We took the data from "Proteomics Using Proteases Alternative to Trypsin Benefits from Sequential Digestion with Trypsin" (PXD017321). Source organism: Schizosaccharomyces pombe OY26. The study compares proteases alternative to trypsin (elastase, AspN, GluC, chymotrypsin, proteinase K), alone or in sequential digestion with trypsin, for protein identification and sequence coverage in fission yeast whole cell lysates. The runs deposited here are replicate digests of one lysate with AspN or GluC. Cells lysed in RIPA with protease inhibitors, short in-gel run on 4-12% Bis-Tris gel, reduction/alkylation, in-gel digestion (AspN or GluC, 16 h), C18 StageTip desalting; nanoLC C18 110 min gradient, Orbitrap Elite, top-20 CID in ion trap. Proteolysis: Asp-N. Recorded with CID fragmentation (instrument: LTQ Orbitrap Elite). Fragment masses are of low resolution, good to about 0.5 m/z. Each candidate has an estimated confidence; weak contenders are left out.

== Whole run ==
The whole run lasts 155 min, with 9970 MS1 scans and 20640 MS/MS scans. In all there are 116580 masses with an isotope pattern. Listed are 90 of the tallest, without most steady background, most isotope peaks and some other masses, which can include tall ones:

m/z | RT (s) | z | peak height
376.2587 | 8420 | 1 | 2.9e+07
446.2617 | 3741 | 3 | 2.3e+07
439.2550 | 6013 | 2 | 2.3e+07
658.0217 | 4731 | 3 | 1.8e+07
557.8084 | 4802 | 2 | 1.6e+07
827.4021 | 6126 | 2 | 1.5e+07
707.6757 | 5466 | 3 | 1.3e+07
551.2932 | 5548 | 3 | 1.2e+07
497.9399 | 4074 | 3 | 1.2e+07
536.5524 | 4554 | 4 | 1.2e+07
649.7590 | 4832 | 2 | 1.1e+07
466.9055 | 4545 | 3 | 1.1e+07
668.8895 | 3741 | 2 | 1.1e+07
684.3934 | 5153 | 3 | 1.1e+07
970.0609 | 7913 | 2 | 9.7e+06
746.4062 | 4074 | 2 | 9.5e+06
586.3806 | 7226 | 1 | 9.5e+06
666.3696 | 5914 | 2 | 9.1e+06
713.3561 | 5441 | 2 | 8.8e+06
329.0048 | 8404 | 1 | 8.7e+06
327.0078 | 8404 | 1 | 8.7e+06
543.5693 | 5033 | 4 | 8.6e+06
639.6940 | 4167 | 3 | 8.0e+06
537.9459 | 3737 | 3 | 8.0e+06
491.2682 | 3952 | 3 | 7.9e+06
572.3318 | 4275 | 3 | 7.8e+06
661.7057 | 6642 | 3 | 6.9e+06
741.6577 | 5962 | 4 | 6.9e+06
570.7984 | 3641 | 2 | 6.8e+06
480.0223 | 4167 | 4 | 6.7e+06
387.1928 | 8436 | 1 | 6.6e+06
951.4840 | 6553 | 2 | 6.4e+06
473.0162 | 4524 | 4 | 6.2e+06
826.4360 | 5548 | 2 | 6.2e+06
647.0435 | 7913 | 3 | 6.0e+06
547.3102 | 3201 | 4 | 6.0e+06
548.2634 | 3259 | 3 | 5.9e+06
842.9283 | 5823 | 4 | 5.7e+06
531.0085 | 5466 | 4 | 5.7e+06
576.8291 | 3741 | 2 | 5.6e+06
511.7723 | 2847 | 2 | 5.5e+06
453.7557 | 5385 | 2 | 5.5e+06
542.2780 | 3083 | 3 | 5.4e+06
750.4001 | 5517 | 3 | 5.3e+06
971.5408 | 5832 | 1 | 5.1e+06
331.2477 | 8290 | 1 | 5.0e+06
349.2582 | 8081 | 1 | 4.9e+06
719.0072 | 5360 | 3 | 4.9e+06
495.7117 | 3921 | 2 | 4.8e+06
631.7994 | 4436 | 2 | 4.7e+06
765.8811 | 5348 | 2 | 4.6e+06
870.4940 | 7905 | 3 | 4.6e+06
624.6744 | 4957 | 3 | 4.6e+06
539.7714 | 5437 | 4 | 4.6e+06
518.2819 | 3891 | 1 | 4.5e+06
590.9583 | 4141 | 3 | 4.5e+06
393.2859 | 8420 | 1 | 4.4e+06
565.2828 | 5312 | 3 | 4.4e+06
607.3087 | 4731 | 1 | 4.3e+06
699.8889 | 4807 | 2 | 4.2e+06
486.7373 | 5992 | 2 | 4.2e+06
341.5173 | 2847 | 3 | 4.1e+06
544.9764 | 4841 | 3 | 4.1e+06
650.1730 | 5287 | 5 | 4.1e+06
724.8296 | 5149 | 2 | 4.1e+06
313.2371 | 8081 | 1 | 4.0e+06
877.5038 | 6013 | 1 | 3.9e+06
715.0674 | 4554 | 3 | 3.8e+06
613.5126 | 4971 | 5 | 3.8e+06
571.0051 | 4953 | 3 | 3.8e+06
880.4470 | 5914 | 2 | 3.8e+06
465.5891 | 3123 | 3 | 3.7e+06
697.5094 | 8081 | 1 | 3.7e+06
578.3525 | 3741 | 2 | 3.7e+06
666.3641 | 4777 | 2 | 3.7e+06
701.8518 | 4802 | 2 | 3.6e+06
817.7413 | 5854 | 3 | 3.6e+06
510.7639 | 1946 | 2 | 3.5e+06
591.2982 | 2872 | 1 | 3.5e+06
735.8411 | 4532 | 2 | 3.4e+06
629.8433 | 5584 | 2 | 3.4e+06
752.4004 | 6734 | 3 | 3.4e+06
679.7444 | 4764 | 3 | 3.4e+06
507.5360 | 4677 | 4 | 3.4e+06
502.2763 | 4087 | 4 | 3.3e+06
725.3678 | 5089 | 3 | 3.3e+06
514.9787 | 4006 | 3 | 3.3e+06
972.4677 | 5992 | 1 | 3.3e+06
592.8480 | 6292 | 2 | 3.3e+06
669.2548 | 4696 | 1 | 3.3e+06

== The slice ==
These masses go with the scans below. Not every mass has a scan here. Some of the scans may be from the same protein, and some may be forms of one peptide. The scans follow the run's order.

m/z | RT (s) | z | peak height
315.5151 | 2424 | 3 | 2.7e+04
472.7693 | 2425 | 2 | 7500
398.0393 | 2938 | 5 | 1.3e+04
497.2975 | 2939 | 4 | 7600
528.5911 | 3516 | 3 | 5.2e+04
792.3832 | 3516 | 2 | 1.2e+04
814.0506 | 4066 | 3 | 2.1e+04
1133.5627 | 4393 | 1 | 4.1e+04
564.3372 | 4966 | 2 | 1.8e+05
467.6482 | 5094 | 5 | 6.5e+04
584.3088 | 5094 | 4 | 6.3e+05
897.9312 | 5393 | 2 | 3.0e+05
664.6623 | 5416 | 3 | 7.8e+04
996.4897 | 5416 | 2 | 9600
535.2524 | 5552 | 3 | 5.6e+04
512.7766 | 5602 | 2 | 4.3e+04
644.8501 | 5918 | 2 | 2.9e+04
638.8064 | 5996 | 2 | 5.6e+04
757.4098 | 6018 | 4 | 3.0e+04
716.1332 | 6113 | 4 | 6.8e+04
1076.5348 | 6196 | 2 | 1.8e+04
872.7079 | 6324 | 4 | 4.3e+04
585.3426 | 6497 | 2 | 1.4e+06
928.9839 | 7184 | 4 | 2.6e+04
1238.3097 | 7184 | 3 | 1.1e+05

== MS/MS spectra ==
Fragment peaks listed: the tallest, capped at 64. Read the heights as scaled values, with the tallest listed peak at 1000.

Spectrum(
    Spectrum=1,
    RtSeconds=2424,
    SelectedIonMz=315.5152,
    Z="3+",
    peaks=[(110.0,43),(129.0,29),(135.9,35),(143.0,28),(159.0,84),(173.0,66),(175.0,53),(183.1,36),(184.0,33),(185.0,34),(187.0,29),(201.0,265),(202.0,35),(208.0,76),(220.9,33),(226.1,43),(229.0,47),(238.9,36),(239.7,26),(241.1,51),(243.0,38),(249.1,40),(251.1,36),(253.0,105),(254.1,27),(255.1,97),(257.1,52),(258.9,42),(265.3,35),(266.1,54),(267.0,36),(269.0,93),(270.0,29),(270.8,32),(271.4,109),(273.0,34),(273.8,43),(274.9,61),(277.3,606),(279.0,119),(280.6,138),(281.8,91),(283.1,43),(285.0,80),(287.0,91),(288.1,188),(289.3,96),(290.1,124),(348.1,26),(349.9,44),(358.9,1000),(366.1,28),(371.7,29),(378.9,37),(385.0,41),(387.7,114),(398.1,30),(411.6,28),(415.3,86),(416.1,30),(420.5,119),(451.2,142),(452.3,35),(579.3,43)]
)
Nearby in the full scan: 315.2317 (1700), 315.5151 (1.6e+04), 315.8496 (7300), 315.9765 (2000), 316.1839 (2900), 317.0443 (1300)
Peak labels:
110.0 → Imm-H
135.9 → Imm-Y
175.0 → y1
201.0 → a2
229.0 → b2
277.3 → y6+++
288.1 → y2
290.1 → y4++
358.9 → y5++
366.1 → b3
415.3 → y6++
451.2 → y3
452.3 → y3 isotope
579.3 → y4
Top hit: DLHKYIR
Confidence: 95%
From: Probable pyruvate dehydrogenase protein X component, mitochondrial (SPCC1259.09c, O94709)

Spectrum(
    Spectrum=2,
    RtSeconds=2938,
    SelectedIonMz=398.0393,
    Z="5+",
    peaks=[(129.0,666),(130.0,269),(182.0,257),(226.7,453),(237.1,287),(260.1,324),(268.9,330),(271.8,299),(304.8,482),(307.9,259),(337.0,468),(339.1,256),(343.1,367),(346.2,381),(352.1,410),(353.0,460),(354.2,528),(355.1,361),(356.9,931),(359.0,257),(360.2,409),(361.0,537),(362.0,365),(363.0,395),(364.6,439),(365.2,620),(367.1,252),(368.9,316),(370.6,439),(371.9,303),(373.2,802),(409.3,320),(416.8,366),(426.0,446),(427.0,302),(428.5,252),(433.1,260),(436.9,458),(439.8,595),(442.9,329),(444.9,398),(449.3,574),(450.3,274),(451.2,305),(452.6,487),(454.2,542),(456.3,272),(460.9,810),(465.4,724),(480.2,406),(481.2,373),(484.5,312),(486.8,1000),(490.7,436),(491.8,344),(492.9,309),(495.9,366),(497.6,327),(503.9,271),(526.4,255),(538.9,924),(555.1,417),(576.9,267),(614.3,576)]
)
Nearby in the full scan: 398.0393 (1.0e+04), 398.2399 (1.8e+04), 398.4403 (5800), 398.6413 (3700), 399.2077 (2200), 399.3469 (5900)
Peak labels:
260.1 → y2
307.9 → y5++
343.1 → b3
373.2 → y3
480.2 → b4
490.7 → b8++
503.9 → y8++
555.1 → b9++
614.3 → y5 or b15+++
Top hit: DRAHKIMQKTYLKIIK
Confidence: 99%
From: Lanosterol 14-alpha demethylase erg11 (erg11, Q09736)

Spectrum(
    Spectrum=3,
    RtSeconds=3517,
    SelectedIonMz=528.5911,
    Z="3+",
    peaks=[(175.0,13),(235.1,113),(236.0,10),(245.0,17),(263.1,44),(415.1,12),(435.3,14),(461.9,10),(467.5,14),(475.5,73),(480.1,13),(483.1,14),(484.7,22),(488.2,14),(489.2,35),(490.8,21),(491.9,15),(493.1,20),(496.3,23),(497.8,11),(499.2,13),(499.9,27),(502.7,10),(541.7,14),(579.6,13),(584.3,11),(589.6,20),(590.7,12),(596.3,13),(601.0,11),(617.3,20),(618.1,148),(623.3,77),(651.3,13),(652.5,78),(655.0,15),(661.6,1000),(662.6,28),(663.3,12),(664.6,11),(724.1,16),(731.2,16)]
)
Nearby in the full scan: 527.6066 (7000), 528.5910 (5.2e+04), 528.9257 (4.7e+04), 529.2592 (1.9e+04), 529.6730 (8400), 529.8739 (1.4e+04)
Peak labels:
235.1 → a2
263.1 → b2
475.5 → y8++
589.6 → y10++
618.1 → y11++
652.5 → y12-H2O++
661.6 → y12++
Top hit: DFSGVEPKKPSYTE
Confidence: 99%
From: Probable pyruvate dehydrogenase protein X component, mitochondrial (SPCC1259.09c, O94709)

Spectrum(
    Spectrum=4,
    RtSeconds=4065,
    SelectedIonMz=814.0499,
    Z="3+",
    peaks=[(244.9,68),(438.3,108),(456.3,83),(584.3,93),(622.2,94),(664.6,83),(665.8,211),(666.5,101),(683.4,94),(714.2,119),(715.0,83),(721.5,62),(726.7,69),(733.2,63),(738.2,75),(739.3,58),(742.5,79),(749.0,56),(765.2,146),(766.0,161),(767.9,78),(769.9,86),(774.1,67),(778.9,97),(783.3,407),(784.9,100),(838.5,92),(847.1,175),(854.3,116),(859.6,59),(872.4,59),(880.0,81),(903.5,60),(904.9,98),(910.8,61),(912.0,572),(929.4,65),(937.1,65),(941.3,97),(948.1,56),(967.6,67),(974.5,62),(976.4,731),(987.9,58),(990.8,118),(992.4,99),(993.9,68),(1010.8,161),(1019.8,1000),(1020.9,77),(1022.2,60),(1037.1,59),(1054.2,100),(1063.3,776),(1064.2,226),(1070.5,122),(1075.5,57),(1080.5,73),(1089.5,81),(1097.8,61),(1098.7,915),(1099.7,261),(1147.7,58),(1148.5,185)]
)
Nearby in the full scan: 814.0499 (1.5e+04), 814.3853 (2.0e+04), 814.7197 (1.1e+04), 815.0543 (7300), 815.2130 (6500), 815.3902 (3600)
Peak labels:
244.9 → b2
456.3 → y4
584.3 → y5
622.2 → y11++
665.8 → y12++
683.4 → y6
783.3 → y14++
847.1 → y15++
941.3 → y8
976.4 → y17++
1019.8 → y18++
1054.2 → y19-H2O++
1063.3 → y19++
1098.7 → y20++
1147.7 → b21++
Top hit: DEASSEEQSFSSSKEEVKPIVQ
Confidence: 99%
From: Probable pyruvate dehydrogenase protein X component, mitochondrial (SPCC1259.09c, O94709)

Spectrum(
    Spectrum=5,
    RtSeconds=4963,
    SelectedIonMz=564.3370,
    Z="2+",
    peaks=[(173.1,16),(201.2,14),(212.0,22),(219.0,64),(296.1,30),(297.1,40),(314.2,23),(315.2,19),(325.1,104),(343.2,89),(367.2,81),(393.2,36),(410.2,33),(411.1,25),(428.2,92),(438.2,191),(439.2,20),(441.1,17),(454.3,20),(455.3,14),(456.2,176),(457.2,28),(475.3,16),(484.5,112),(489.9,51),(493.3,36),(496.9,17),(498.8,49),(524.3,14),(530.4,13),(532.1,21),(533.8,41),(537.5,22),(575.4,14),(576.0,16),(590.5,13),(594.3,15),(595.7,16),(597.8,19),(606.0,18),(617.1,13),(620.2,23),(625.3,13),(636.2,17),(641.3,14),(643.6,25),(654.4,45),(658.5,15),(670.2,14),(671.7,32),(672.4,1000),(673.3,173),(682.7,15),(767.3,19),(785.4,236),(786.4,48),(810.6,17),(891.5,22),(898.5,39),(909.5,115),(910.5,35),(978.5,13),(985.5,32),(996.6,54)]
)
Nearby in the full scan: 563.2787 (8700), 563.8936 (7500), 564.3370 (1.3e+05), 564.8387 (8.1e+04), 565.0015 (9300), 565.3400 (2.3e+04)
Peak labels:
212.0 → b3-H2O
219.0 → y2
325.1 → b4-H2O
343.2 → b4
393.2 → y7++
428.2 → a5
438.2 → b5-H2O
439.2 → b5-H2O isotope
456.2 → b5
457.2 → b5 isotope
484.5 → y9-H2O++
493.3 → y9++
654.4 → y6-H2O
672.4 → y6
673.3 → y6 isotope
785.4 → y7
786.4 → y7 isotope
891.5 → b9-H2O
898.5 → y8
909.5 → b9
910.5 → b9 isotope
985.5 → y9
996.6 → b10
Top hit: AASIIPKEVSL
Confidence: 99%
From: Small ribosomal subunit protein uS7B (rps502, Q9P3T6)

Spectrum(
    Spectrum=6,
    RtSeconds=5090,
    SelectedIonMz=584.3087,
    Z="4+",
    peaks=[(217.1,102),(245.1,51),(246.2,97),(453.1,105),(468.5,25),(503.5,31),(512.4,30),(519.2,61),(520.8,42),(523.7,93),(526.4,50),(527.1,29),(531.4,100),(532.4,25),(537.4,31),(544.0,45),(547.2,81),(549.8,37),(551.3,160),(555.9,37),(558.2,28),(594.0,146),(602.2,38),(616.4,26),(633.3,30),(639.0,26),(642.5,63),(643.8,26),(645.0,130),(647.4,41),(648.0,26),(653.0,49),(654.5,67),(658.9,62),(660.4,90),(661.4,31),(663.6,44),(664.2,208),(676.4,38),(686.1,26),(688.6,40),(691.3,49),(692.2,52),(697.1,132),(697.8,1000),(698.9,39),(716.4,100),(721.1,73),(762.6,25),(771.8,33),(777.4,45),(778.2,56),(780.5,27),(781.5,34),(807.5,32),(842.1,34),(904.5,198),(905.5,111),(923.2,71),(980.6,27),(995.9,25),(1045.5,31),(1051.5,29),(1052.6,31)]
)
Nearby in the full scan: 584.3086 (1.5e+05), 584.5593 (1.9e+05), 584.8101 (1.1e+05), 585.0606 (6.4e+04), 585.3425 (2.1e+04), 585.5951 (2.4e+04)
Peak labels:
217.1 → a2
245.1 → b2
246.2 → y2
453.1 → y8++
531.4 → y5
532.4 → y5 isotope
645.0 → y16+++
647.4 → y11++
660.4 → y6
661.4 → y6 isotope
697.8 → y18+++
777.4 → y13++
781.5 → b7
807.5 → y7
904.5 → y8
905.5 → y8 isotope
980.6 → b17++
1051.5 → y9
Top hit: DETGHIKLFNKFPFEGVEVK
Confidence: 99%
From: Small ribosomal subunit protein uS7B (rps502, Q9P3T6)

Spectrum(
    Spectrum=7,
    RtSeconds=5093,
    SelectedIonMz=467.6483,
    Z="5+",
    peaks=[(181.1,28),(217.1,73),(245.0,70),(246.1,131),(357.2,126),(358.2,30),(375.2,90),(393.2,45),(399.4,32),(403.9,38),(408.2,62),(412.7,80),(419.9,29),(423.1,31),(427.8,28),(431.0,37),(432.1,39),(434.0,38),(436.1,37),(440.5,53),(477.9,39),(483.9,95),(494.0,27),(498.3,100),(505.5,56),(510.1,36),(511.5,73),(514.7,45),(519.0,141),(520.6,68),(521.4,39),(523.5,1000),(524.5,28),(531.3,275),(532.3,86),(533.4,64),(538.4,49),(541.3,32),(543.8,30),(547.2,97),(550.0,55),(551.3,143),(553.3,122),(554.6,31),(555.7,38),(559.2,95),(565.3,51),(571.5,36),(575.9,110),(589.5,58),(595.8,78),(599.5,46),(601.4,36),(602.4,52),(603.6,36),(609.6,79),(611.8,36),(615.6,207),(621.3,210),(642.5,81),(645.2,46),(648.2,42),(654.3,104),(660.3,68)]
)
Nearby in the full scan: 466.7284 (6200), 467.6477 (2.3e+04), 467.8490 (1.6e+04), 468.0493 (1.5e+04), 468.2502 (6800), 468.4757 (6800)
Same neutral mass as scan 6, in a different charge state and at about the same time. The peaks in common include that scan's b2, y2, y5 and y6.
Peak labels:
217.1 → a2
245.0 → b2
246.1 → y2
357.2 → y3-H2O
375.2 → y3
531.3 → y5
532.3 → y5 isotope
559.2 → b14+++
621.3 → b16+++
642.5 → b11++
654.3 → b17+++
660.3 → y6
Top hit: DETGHIKLFNKFPFEGVEVK
Confidence: 99%
From: Small ribosomal subunit protein uS7B (rps502, Q9P3T6)

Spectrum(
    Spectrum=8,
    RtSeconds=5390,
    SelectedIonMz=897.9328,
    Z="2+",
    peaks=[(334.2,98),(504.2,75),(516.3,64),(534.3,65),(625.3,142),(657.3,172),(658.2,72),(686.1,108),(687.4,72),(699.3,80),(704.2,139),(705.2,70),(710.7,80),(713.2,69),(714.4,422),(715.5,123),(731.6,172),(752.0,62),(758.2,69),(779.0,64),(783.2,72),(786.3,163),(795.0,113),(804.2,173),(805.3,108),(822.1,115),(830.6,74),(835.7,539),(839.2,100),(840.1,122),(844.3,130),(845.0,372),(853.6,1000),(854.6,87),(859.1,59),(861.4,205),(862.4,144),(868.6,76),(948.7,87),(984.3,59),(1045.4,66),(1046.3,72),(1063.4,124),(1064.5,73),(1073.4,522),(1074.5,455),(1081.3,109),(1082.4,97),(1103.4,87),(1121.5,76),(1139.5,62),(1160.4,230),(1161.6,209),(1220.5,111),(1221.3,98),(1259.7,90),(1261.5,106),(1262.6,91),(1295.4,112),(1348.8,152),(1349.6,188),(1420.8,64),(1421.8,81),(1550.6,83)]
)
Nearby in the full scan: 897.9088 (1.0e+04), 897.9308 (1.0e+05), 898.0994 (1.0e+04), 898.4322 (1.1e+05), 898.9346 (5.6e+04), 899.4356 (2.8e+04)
Peak labels:
334.2 → b3
516.3 → b5-H2O
534.3 → b5
657.3 → y7
658.2 → y7 isotope
704.2 → b7-H2O
705.2 → b7-H2O isotope
714.4 → y8
715.5 → y8 isotope
731.6 → y15++
853.6 → b17++
861.4 → y9
862.4 → y9 isotope
1063.4 → b10-H2O
1064.5 → b10-H2O isotope
1073.4 → y11
1081.3 → b10
1121.5 → b11-NH3
1160.4 → y12
1161.6 → y12 isotope
1261.5 → y13
1262.6 → y13 isotope
1348.8 → y14
1420.8 → b14
Top hit: DAFLSTSPDFGPGKEGVA
Confidence: 99%
From: Lanosterol 14-alpha demethylase erg11 (erg11, Q09736)

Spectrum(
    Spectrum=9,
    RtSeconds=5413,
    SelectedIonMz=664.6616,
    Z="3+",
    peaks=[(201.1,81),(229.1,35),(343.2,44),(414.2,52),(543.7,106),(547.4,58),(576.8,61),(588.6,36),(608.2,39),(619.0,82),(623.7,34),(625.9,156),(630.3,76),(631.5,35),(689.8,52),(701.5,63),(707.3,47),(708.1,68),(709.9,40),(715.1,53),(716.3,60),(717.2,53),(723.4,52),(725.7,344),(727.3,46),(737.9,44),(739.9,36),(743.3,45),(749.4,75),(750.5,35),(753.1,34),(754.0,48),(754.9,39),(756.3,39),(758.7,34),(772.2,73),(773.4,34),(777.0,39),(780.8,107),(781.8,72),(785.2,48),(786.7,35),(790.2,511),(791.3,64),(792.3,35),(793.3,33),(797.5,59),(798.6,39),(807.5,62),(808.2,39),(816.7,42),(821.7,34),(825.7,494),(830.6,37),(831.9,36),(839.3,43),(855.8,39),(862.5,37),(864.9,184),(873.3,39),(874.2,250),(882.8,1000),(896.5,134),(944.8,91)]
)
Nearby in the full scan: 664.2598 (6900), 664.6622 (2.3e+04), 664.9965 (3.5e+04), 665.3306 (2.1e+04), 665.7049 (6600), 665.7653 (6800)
Peak labels:
201.1 → a2
229.1 → b2
343.2 → b3
414.2 → b4
543.7 → y10++
547.4 → y5
725.7 → y13++
743.3 → b7
749.4 → y7
750.5 → y7 isotope
790.2 → y14++
825.7 → y15++
862.5 → y8
882.8 → y16++
Top hit: DLNAEEAYSHLTTPVFGK
Confidence: 99%
From: Lanosterol 14-alpha demethylase erg11 (erg11, Q09736)

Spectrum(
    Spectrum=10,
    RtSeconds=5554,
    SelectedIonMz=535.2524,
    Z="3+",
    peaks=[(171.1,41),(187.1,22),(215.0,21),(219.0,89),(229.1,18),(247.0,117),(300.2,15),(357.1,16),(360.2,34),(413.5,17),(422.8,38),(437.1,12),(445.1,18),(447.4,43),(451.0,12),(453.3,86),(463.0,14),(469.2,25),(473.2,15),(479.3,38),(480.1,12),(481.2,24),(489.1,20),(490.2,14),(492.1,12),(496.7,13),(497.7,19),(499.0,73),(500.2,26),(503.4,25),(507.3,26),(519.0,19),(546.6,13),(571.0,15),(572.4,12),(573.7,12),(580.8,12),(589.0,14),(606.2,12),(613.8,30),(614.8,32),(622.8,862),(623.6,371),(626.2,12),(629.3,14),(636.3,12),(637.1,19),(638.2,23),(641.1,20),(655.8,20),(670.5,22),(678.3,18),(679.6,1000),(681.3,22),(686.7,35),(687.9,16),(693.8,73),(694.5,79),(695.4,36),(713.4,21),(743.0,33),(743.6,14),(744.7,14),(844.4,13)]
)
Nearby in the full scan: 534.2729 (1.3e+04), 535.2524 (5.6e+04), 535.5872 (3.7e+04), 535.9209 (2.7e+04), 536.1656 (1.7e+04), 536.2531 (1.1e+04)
Peak labels:
219.0 → a2
247.0 → b2
360.2 → b3
422.8 → y6++
453.3 → y10+++
479.3 → y7++
622.8 → y9++
679.6 → y10++
713.4 → y5
Top hit: DMIWTLMSC[+57.0215]KYR
Confidence: 99%
From: Lanosterol 14-alpha demethylase erg11 (erg11, Q09736)

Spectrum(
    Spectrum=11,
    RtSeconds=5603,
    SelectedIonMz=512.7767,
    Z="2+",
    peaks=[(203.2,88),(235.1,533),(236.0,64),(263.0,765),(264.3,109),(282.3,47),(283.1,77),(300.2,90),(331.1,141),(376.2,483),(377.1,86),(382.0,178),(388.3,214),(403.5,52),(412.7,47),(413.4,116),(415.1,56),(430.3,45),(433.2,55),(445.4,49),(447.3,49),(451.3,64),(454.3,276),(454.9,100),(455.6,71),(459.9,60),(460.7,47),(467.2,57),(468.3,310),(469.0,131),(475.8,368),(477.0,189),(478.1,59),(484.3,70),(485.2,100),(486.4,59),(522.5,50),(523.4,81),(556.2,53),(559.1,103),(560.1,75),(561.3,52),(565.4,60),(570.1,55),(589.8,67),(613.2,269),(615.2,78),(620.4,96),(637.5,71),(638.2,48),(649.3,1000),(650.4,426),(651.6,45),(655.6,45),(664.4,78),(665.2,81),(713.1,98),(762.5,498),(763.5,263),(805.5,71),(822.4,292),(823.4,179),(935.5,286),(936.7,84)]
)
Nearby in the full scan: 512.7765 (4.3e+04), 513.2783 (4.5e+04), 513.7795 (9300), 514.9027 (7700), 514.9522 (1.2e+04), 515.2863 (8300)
Peak labels:
203.2 → y2
235.1 → a2
263.0 → b2
331.1 → y3
376.2 → b3
377.1 → b3 isotope
382.0 → y7++
388.3 → y4
468.3 → b8++
484.3 → y5-H2O
485.2 → y5-NH3
523.4 → b4
649.3 → y6
650.4 → y6 isotope
762.5 → y7
763.5 → y7 isotope
822.4 → b7
823.4 → b7 isotope
935.5 → b8
936.7 → b8 isotope
Top hit: DFLFNGKLA
Confidence: 99%
From: Lanosterol 14-alpha demethylase erg11 (erg11, Q09736)

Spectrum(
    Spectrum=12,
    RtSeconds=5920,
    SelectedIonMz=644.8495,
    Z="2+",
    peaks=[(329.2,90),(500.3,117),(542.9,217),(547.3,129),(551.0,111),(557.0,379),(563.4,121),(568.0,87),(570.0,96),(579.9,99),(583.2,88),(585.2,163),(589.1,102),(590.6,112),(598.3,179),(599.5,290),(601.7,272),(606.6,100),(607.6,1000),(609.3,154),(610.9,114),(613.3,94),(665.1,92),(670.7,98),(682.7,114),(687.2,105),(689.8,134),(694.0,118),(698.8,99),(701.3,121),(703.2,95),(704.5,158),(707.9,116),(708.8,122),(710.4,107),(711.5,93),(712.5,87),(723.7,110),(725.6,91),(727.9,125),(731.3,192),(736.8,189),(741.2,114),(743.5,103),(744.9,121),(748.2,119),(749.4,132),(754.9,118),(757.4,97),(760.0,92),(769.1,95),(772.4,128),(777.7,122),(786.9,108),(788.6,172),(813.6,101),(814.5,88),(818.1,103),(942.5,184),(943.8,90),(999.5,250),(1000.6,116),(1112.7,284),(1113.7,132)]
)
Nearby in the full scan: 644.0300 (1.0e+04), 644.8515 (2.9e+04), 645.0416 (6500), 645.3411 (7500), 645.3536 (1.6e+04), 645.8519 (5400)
Peak labels: no assignments
Top hit: none found

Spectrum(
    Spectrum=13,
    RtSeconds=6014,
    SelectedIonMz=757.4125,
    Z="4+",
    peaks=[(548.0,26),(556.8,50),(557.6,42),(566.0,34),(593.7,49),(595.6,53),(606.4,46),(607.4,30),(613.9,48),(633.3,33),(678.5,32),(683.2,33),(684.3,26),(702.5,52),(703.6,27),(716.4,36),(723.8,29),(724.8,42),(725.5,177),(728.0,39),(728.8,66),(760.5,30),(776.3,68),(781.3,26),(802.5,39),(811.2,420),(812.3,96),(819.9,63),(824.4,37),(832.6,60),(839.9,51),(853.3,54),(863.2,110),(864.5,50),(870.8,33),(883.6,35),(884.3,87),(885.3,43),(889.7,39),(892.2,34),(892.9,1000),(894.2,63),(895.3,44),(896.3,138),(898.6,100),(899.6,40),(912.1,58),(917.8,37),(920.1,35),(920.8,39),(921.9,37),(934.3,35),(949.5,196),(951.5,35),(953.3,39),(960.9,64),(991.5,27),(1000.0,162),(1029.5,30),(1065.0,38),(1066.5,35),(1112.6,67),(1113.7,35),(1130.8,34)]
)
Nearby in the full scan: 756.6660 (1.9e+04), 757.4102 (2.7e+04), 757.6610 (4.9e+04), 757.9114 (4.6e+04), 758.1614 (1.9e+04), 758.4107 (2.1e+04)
Peak labels:
606.4 → y5
702.5 → b6
703.6 → b6 isotope
811.2 → y15++
884.3 → y16-NH3++
892.9 → y16++ or b24+++
896.3 → y24+++
898.6 → b8
899.6 → b8 isotope
949.5 → y17++
991.5 → y9
1000.0 → y18++
1029.5 → b9
1130.8 → b10
Top hit: DLLKTMPVMTIYTASRTLQGAEVRKGF
Confidence: 99%
From: Lanosterol 14-alpha demethylase erg11 (erg11, Q09736)

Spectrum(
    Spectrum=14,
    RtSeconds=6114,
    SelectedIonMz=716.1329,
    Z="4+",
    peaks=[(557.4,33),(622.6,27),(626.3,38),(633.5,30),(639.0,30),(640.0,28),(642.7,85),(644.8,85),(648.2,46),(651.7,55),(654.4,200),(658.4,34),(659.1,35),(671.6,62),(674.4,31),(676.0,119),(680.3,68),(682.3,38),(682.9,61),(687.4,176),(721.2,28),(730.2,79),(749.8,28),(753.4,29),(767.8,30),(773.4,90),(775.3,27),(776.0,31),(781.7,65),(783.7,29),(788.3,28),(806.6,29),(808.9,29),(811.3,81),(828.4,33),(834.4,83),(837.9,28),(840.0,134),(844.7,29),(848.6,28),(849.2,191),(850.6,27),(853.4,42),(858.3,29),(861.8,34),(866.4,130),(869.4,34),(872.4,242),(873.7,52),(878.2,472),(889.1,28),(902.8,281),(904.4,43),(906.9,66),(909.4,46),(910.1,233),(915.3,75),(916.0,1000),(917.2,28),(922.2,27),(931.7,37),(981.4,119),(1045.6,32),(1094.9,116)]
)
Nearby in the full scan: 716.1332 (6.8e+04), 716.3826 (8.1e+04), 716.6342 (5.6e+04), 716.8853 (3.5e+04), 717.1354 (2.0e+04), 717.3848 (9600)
Peak labels:
642.7 → b11++
654.4 → b17+++
840.0 → y22+++
849.2 → b22+++
878.2 → b23+++
902.8 → y8 or b15++
1094.9 → b19++
Top hit: DETGHIKLFNKFPFEGVEVKDISLV
Confidence: 99%
From: Small ribosomal subunit protein uS7B (rps502, Q9P3T6)

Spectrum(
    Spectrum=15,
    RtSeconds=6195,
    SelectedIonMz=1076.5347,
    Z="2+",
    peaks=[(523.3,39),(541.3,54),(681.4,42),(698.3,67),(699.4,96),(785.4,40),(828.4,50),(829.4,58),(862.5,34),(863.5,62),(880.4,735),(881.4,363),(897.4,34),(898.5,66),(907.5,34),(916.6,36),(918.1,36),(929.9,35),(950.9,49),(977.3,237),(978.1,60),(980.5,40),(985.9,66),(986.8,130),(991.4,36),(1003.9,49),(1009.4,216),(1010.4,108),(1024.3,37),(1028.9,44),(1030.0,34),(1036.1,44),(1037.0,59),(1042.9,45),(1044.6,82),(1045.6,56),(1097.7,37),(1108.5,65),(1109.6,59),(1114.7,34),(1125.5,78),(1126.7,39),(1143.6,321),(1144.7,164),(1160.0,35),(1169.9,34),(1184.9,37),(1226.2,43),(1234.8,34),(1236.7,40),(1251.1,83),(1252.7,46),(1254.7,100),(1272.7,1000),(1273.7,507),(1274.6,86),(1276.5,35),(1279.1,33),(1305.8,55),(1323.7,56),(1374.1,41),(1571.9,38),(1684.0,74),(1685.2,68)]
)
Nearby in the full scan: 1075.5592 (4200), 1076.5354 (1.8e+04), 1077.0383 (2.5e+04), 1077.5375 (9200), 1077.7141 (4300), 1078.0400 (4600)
Peak labels:
698.3 → b7-H2O
699.4 → b7-NH3
829.4 → b8
862.5 → y8-H2O
880.4 → y8
881.4 → y8 isotope
898.5 → b9-H2O
991.4 → y9-H2O
1009.4 → y9
1010.4 → y9 isotope
1044.6 → b10
1045.6 → b10 isotope
1108.5 → y10
1125.5 → b11-H2O
1143.6 → b11
1144.7 → b11 isotope
1236.7 → y11
1254.7 → b12-H2O
1272.7 → b12
1273.7 → b12 isotope
1323.7 → y12
1684.0 → b16
Top hit: DALSISELSKVEPNSIESAY
Confidence: 90%
From: Probable pyruvate dehydrogenase protein X component, mitochondrial (SPCC1259.09c, O94709)

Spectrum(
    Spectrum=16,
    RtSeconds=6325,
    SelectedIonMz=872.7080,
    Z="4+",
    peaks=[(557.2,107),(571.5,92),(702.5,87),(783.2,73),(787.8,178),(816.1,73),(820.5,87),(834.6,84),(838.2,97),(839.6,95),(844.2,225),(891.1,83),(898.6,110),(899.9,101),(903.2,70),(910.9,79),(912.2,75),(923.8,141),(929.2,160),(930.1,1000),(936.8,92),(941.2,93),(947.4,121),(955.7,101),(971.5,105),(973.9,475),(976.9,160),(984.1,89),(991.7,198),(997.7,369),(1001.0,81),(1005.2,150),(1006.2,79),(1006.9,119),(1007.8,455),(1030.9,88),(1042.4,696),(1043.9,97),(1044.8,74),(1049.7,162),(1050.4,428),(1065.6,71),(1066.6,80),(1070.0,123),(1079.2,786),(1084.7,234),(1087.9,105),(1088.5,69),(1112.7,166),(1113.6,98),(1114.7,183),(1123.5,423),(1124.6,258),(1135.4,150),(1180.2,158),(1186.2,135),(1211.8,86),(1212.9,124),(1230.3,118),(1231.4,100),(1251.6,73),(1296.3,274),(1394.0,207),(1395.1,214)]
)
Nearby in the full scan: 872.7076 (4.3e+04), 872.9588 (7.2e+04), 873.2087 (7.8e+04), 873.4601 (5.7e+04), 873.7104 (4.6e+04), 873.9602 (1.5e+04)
Relative to scan 13, this peptide measures about 461.18 Da heavier. Shared peaks include scan 13's b6 and b8. Shifted by that mass, divided by the ion's charge: that scan's y18++ to 1230.3 (y23++ here).
Peak labels:
571.5 → b5
702.5 → b6
898.6 → b8
955.7 → y18++
1042.4 → b28+++
1049.7 → y10-H2O or y29+++
1065.6 → b29+++
1123.5 → y21++
1230.3 → y23++
1251.6 → b23-H2O++
1394.0 → y26++ or b25-H2O++
Top hit: DLLKTMPVMTIYTASRTLQGAEVRKGFDAGFA
Confidence: 90%
From: Lanosterol 14-alpha demethylase erg11 (erg11, Q09736)

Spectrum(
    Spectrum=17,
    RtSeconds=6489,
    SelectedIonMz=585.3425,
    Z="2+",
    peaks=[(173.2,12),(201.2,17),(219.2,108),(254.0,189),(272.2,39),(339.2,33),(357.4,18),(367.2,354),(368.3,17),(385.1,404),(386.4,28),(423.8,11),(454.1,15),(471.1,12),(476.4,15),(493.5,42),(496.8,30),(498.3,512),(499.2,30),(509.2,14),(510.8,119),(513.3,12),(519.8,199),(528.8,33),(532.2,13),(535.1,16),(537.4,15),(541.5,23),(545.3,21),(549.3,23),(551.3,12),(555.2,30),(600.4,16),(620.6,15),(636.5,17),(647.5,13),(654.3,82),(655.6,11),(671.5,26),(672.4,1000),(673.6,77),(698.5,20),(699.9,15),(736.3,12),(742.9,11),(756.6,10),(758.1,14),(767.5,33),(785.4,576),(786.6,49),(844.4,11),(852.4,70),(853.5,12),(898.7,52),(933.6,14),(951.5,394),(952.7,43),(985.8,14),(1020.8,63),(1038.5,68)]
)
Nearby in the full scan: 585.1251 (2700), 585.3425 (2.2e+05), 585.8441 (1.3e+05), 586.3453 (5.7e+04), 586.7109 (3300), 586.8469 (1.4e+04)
Against scan 5, this peptide measures about 42.01 Da heavier. Shared peaks include scan 5's y2, y6, y7, y8 and y9++. Shifted by that mass: scan 5's b4 to 385.1, b5 to 498.3, b9 to 951.5, b10 to 1038.5.
Peak labels:
219.2 → y2
254.0 → b3-H2O
272.2 → b3
367.2 → b4-H2O
368.3 → b4-H2O isotope
385.1 → b4
493.5 → y9++
498.3 → b5
499.2 → b5 isotope
510.8 → b10-H2O++
519.8 → b10++ or y10-H2O++
528.8 → y10++
654.3 → y6-H2O
672.4 → y6
673.6 → y6 isotope
767.5 → y7-H2O
785.4 → y7
786.6 → y7 isotope
852.4 → b8
853.5 → b8 isotope
898.7 → y8
951.5 → b9
952.7 → b9 isotope
1038.5 → b10
Top hit: [+42.0106]-AASIIPKEVSL
Confidence: 99%
From: Small ribosomal subunit protein uS7B (rps502, Q9P3T6)

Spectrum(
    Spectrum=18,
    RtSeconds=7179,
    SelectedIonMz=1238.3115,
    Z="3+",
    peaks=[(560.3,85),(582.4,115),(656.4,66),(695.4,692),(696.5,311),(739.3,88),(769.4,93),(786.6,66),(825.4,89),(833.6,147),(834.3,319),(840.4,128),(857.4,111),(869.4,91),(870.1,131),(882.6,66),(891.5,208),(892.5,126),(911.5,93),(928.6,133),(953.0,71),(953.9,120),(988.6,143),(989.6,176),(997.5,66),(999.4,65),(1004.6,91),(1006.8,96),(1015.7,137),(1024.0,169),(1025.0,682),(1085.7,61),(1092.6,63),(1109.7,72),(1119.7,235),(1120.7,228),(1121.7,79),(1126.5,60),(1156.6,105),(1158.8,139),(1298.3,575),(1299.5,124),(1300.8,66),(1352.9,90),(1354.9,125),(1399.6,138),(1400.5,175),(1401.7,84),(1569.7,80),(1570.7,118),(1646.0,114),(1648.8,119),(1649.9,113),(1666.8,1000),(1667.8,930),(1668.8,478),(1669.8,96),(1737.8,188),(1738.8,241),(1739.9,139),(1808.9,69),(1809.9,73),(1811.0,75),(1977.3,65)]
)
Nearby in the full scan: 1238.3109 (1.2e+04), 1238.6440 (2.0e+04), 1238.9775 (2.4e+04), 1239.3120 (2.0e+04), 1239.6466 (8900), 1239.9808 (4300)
Peak labels:
560.3 → b11++
739.3 → y6
834.3 → y15++
840.4 → b16++
869.4 → y16++
953.0 → b18++
988.6 → b19++ or b10-H2O
989.6 → b10-NH3
997.5 → y8
1024.0 → b20++
1119.7 → b11
1126.5 → y9
1156.6 → y21++
1399.6 → y12
1569.7 → y14
1648.8 → y15-H2O
1649.9 → y15-H2O isotope
1666.8 → y15
1667.8 → y15 isotope
1737.8 → y16
1738.8 → y16 isotope
1808.9 → y17
1809.9 → y17 isotope
Top hit: DLPVPGSKIVIPANNYLLAAPGLTATEEEYFTHAT
Confidence: 90%
From: Lanosterol 14-alpha demethylase erg11 (erg11, Q09736)

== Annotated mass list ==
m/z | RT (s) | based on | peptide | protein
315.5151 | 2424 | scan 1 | DLHKYIR | SPCC1259.09c
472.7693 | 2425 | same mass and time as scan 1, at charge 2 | DLHKYIR | SPCC1259.09c
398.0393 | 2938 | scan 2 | DRAHKIMQKTYLKIIK | erg11
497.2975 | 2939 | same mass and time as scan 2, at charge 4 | DRAHKIMQKTYLKIIK | erg11
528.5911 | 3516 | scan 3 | DFSGVEPKKPSYTE | SPCC1259.09c
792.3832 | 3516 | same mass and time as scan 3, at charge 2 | DFSGVEPKKPSYTE | SPCC1259.09c
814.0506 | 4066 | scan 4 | DEASSEEQSFSSSKEEVKPIVQ | SPCC1259.09c
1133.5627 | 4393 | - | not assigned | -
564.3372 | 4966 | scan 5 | AASIIPKEVSL | rps502
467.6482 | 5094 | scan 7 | DETGHIKLFNKFPFEGVEVK | rps502
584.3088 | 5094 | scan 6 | DETGHIKLFNKFPFEGVEVK | rps502
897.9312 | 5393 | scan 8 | DAFLSTSPDFGPGKEGVA | erg11
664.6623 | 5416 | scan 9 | DLNAEEAYSHLTTPVFGK | erg11
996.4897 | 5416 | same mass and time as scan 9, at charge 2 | DLNAEEAYSHLTTPVFGK | erg11
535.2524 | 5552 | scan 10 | DMIWTLMSC[+57.0215]KYR | erg11
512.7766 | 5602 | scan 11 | DFLFNGKLA | erg11
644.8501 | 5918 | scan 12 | not assigned | -
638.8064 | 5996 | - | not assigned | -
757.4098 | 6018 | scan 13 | DLLKTMPVMTIYTASRTLQGAEVRKGF | erg11
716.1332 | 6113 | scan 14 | DETGHIKLFNKFPFEGVEVKDISLV | rps502
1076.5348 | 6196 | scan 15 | DALSISELSKVEPNSIESAY | SPCC1259.09c
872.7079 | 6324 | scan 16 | DLLKTMPVMTIYTASRTLQGAEVRKGFDAGFA | erg11
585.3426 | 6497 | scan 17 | [+42.0106]-AASIIPKEVSL | rps502
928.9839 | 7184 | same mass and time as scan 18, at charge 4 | DLPVPGSKIVIPANNYLLAAPGLTATEEEYFTHAT | erg11
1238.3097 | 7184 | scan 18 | DLPVPGSKIVIPANNYLLAAPGLTATEEEYFTHAT | erg11

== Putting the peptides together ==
- Scans 1, 3, 4 and 15: 4 peptides of Probable pyruvate dehydrogenase protein X component, mitochondrial (SPCC1259.09c, O94709). These scans cover residues 124-145, 228-241, 301-320 and 351-357 of its 456 residues.
- Scans 2, 8, 9, 10, 11, 13, 16 and 18: 8 peptides of Lanosterol 14-alpha demethylase erg11 (erg11, Q09736). These scans cover residues 87-113, 152-201, 230-245, 257-268 and 363-397 of its 495 residues.
- Scans 5, 6, 7, 14 and 17: 3 peptides of Small ribosomal subunit protein uS7B (rps502, Q9P3T6). These scans cover residues 2-37 of its 203 residues.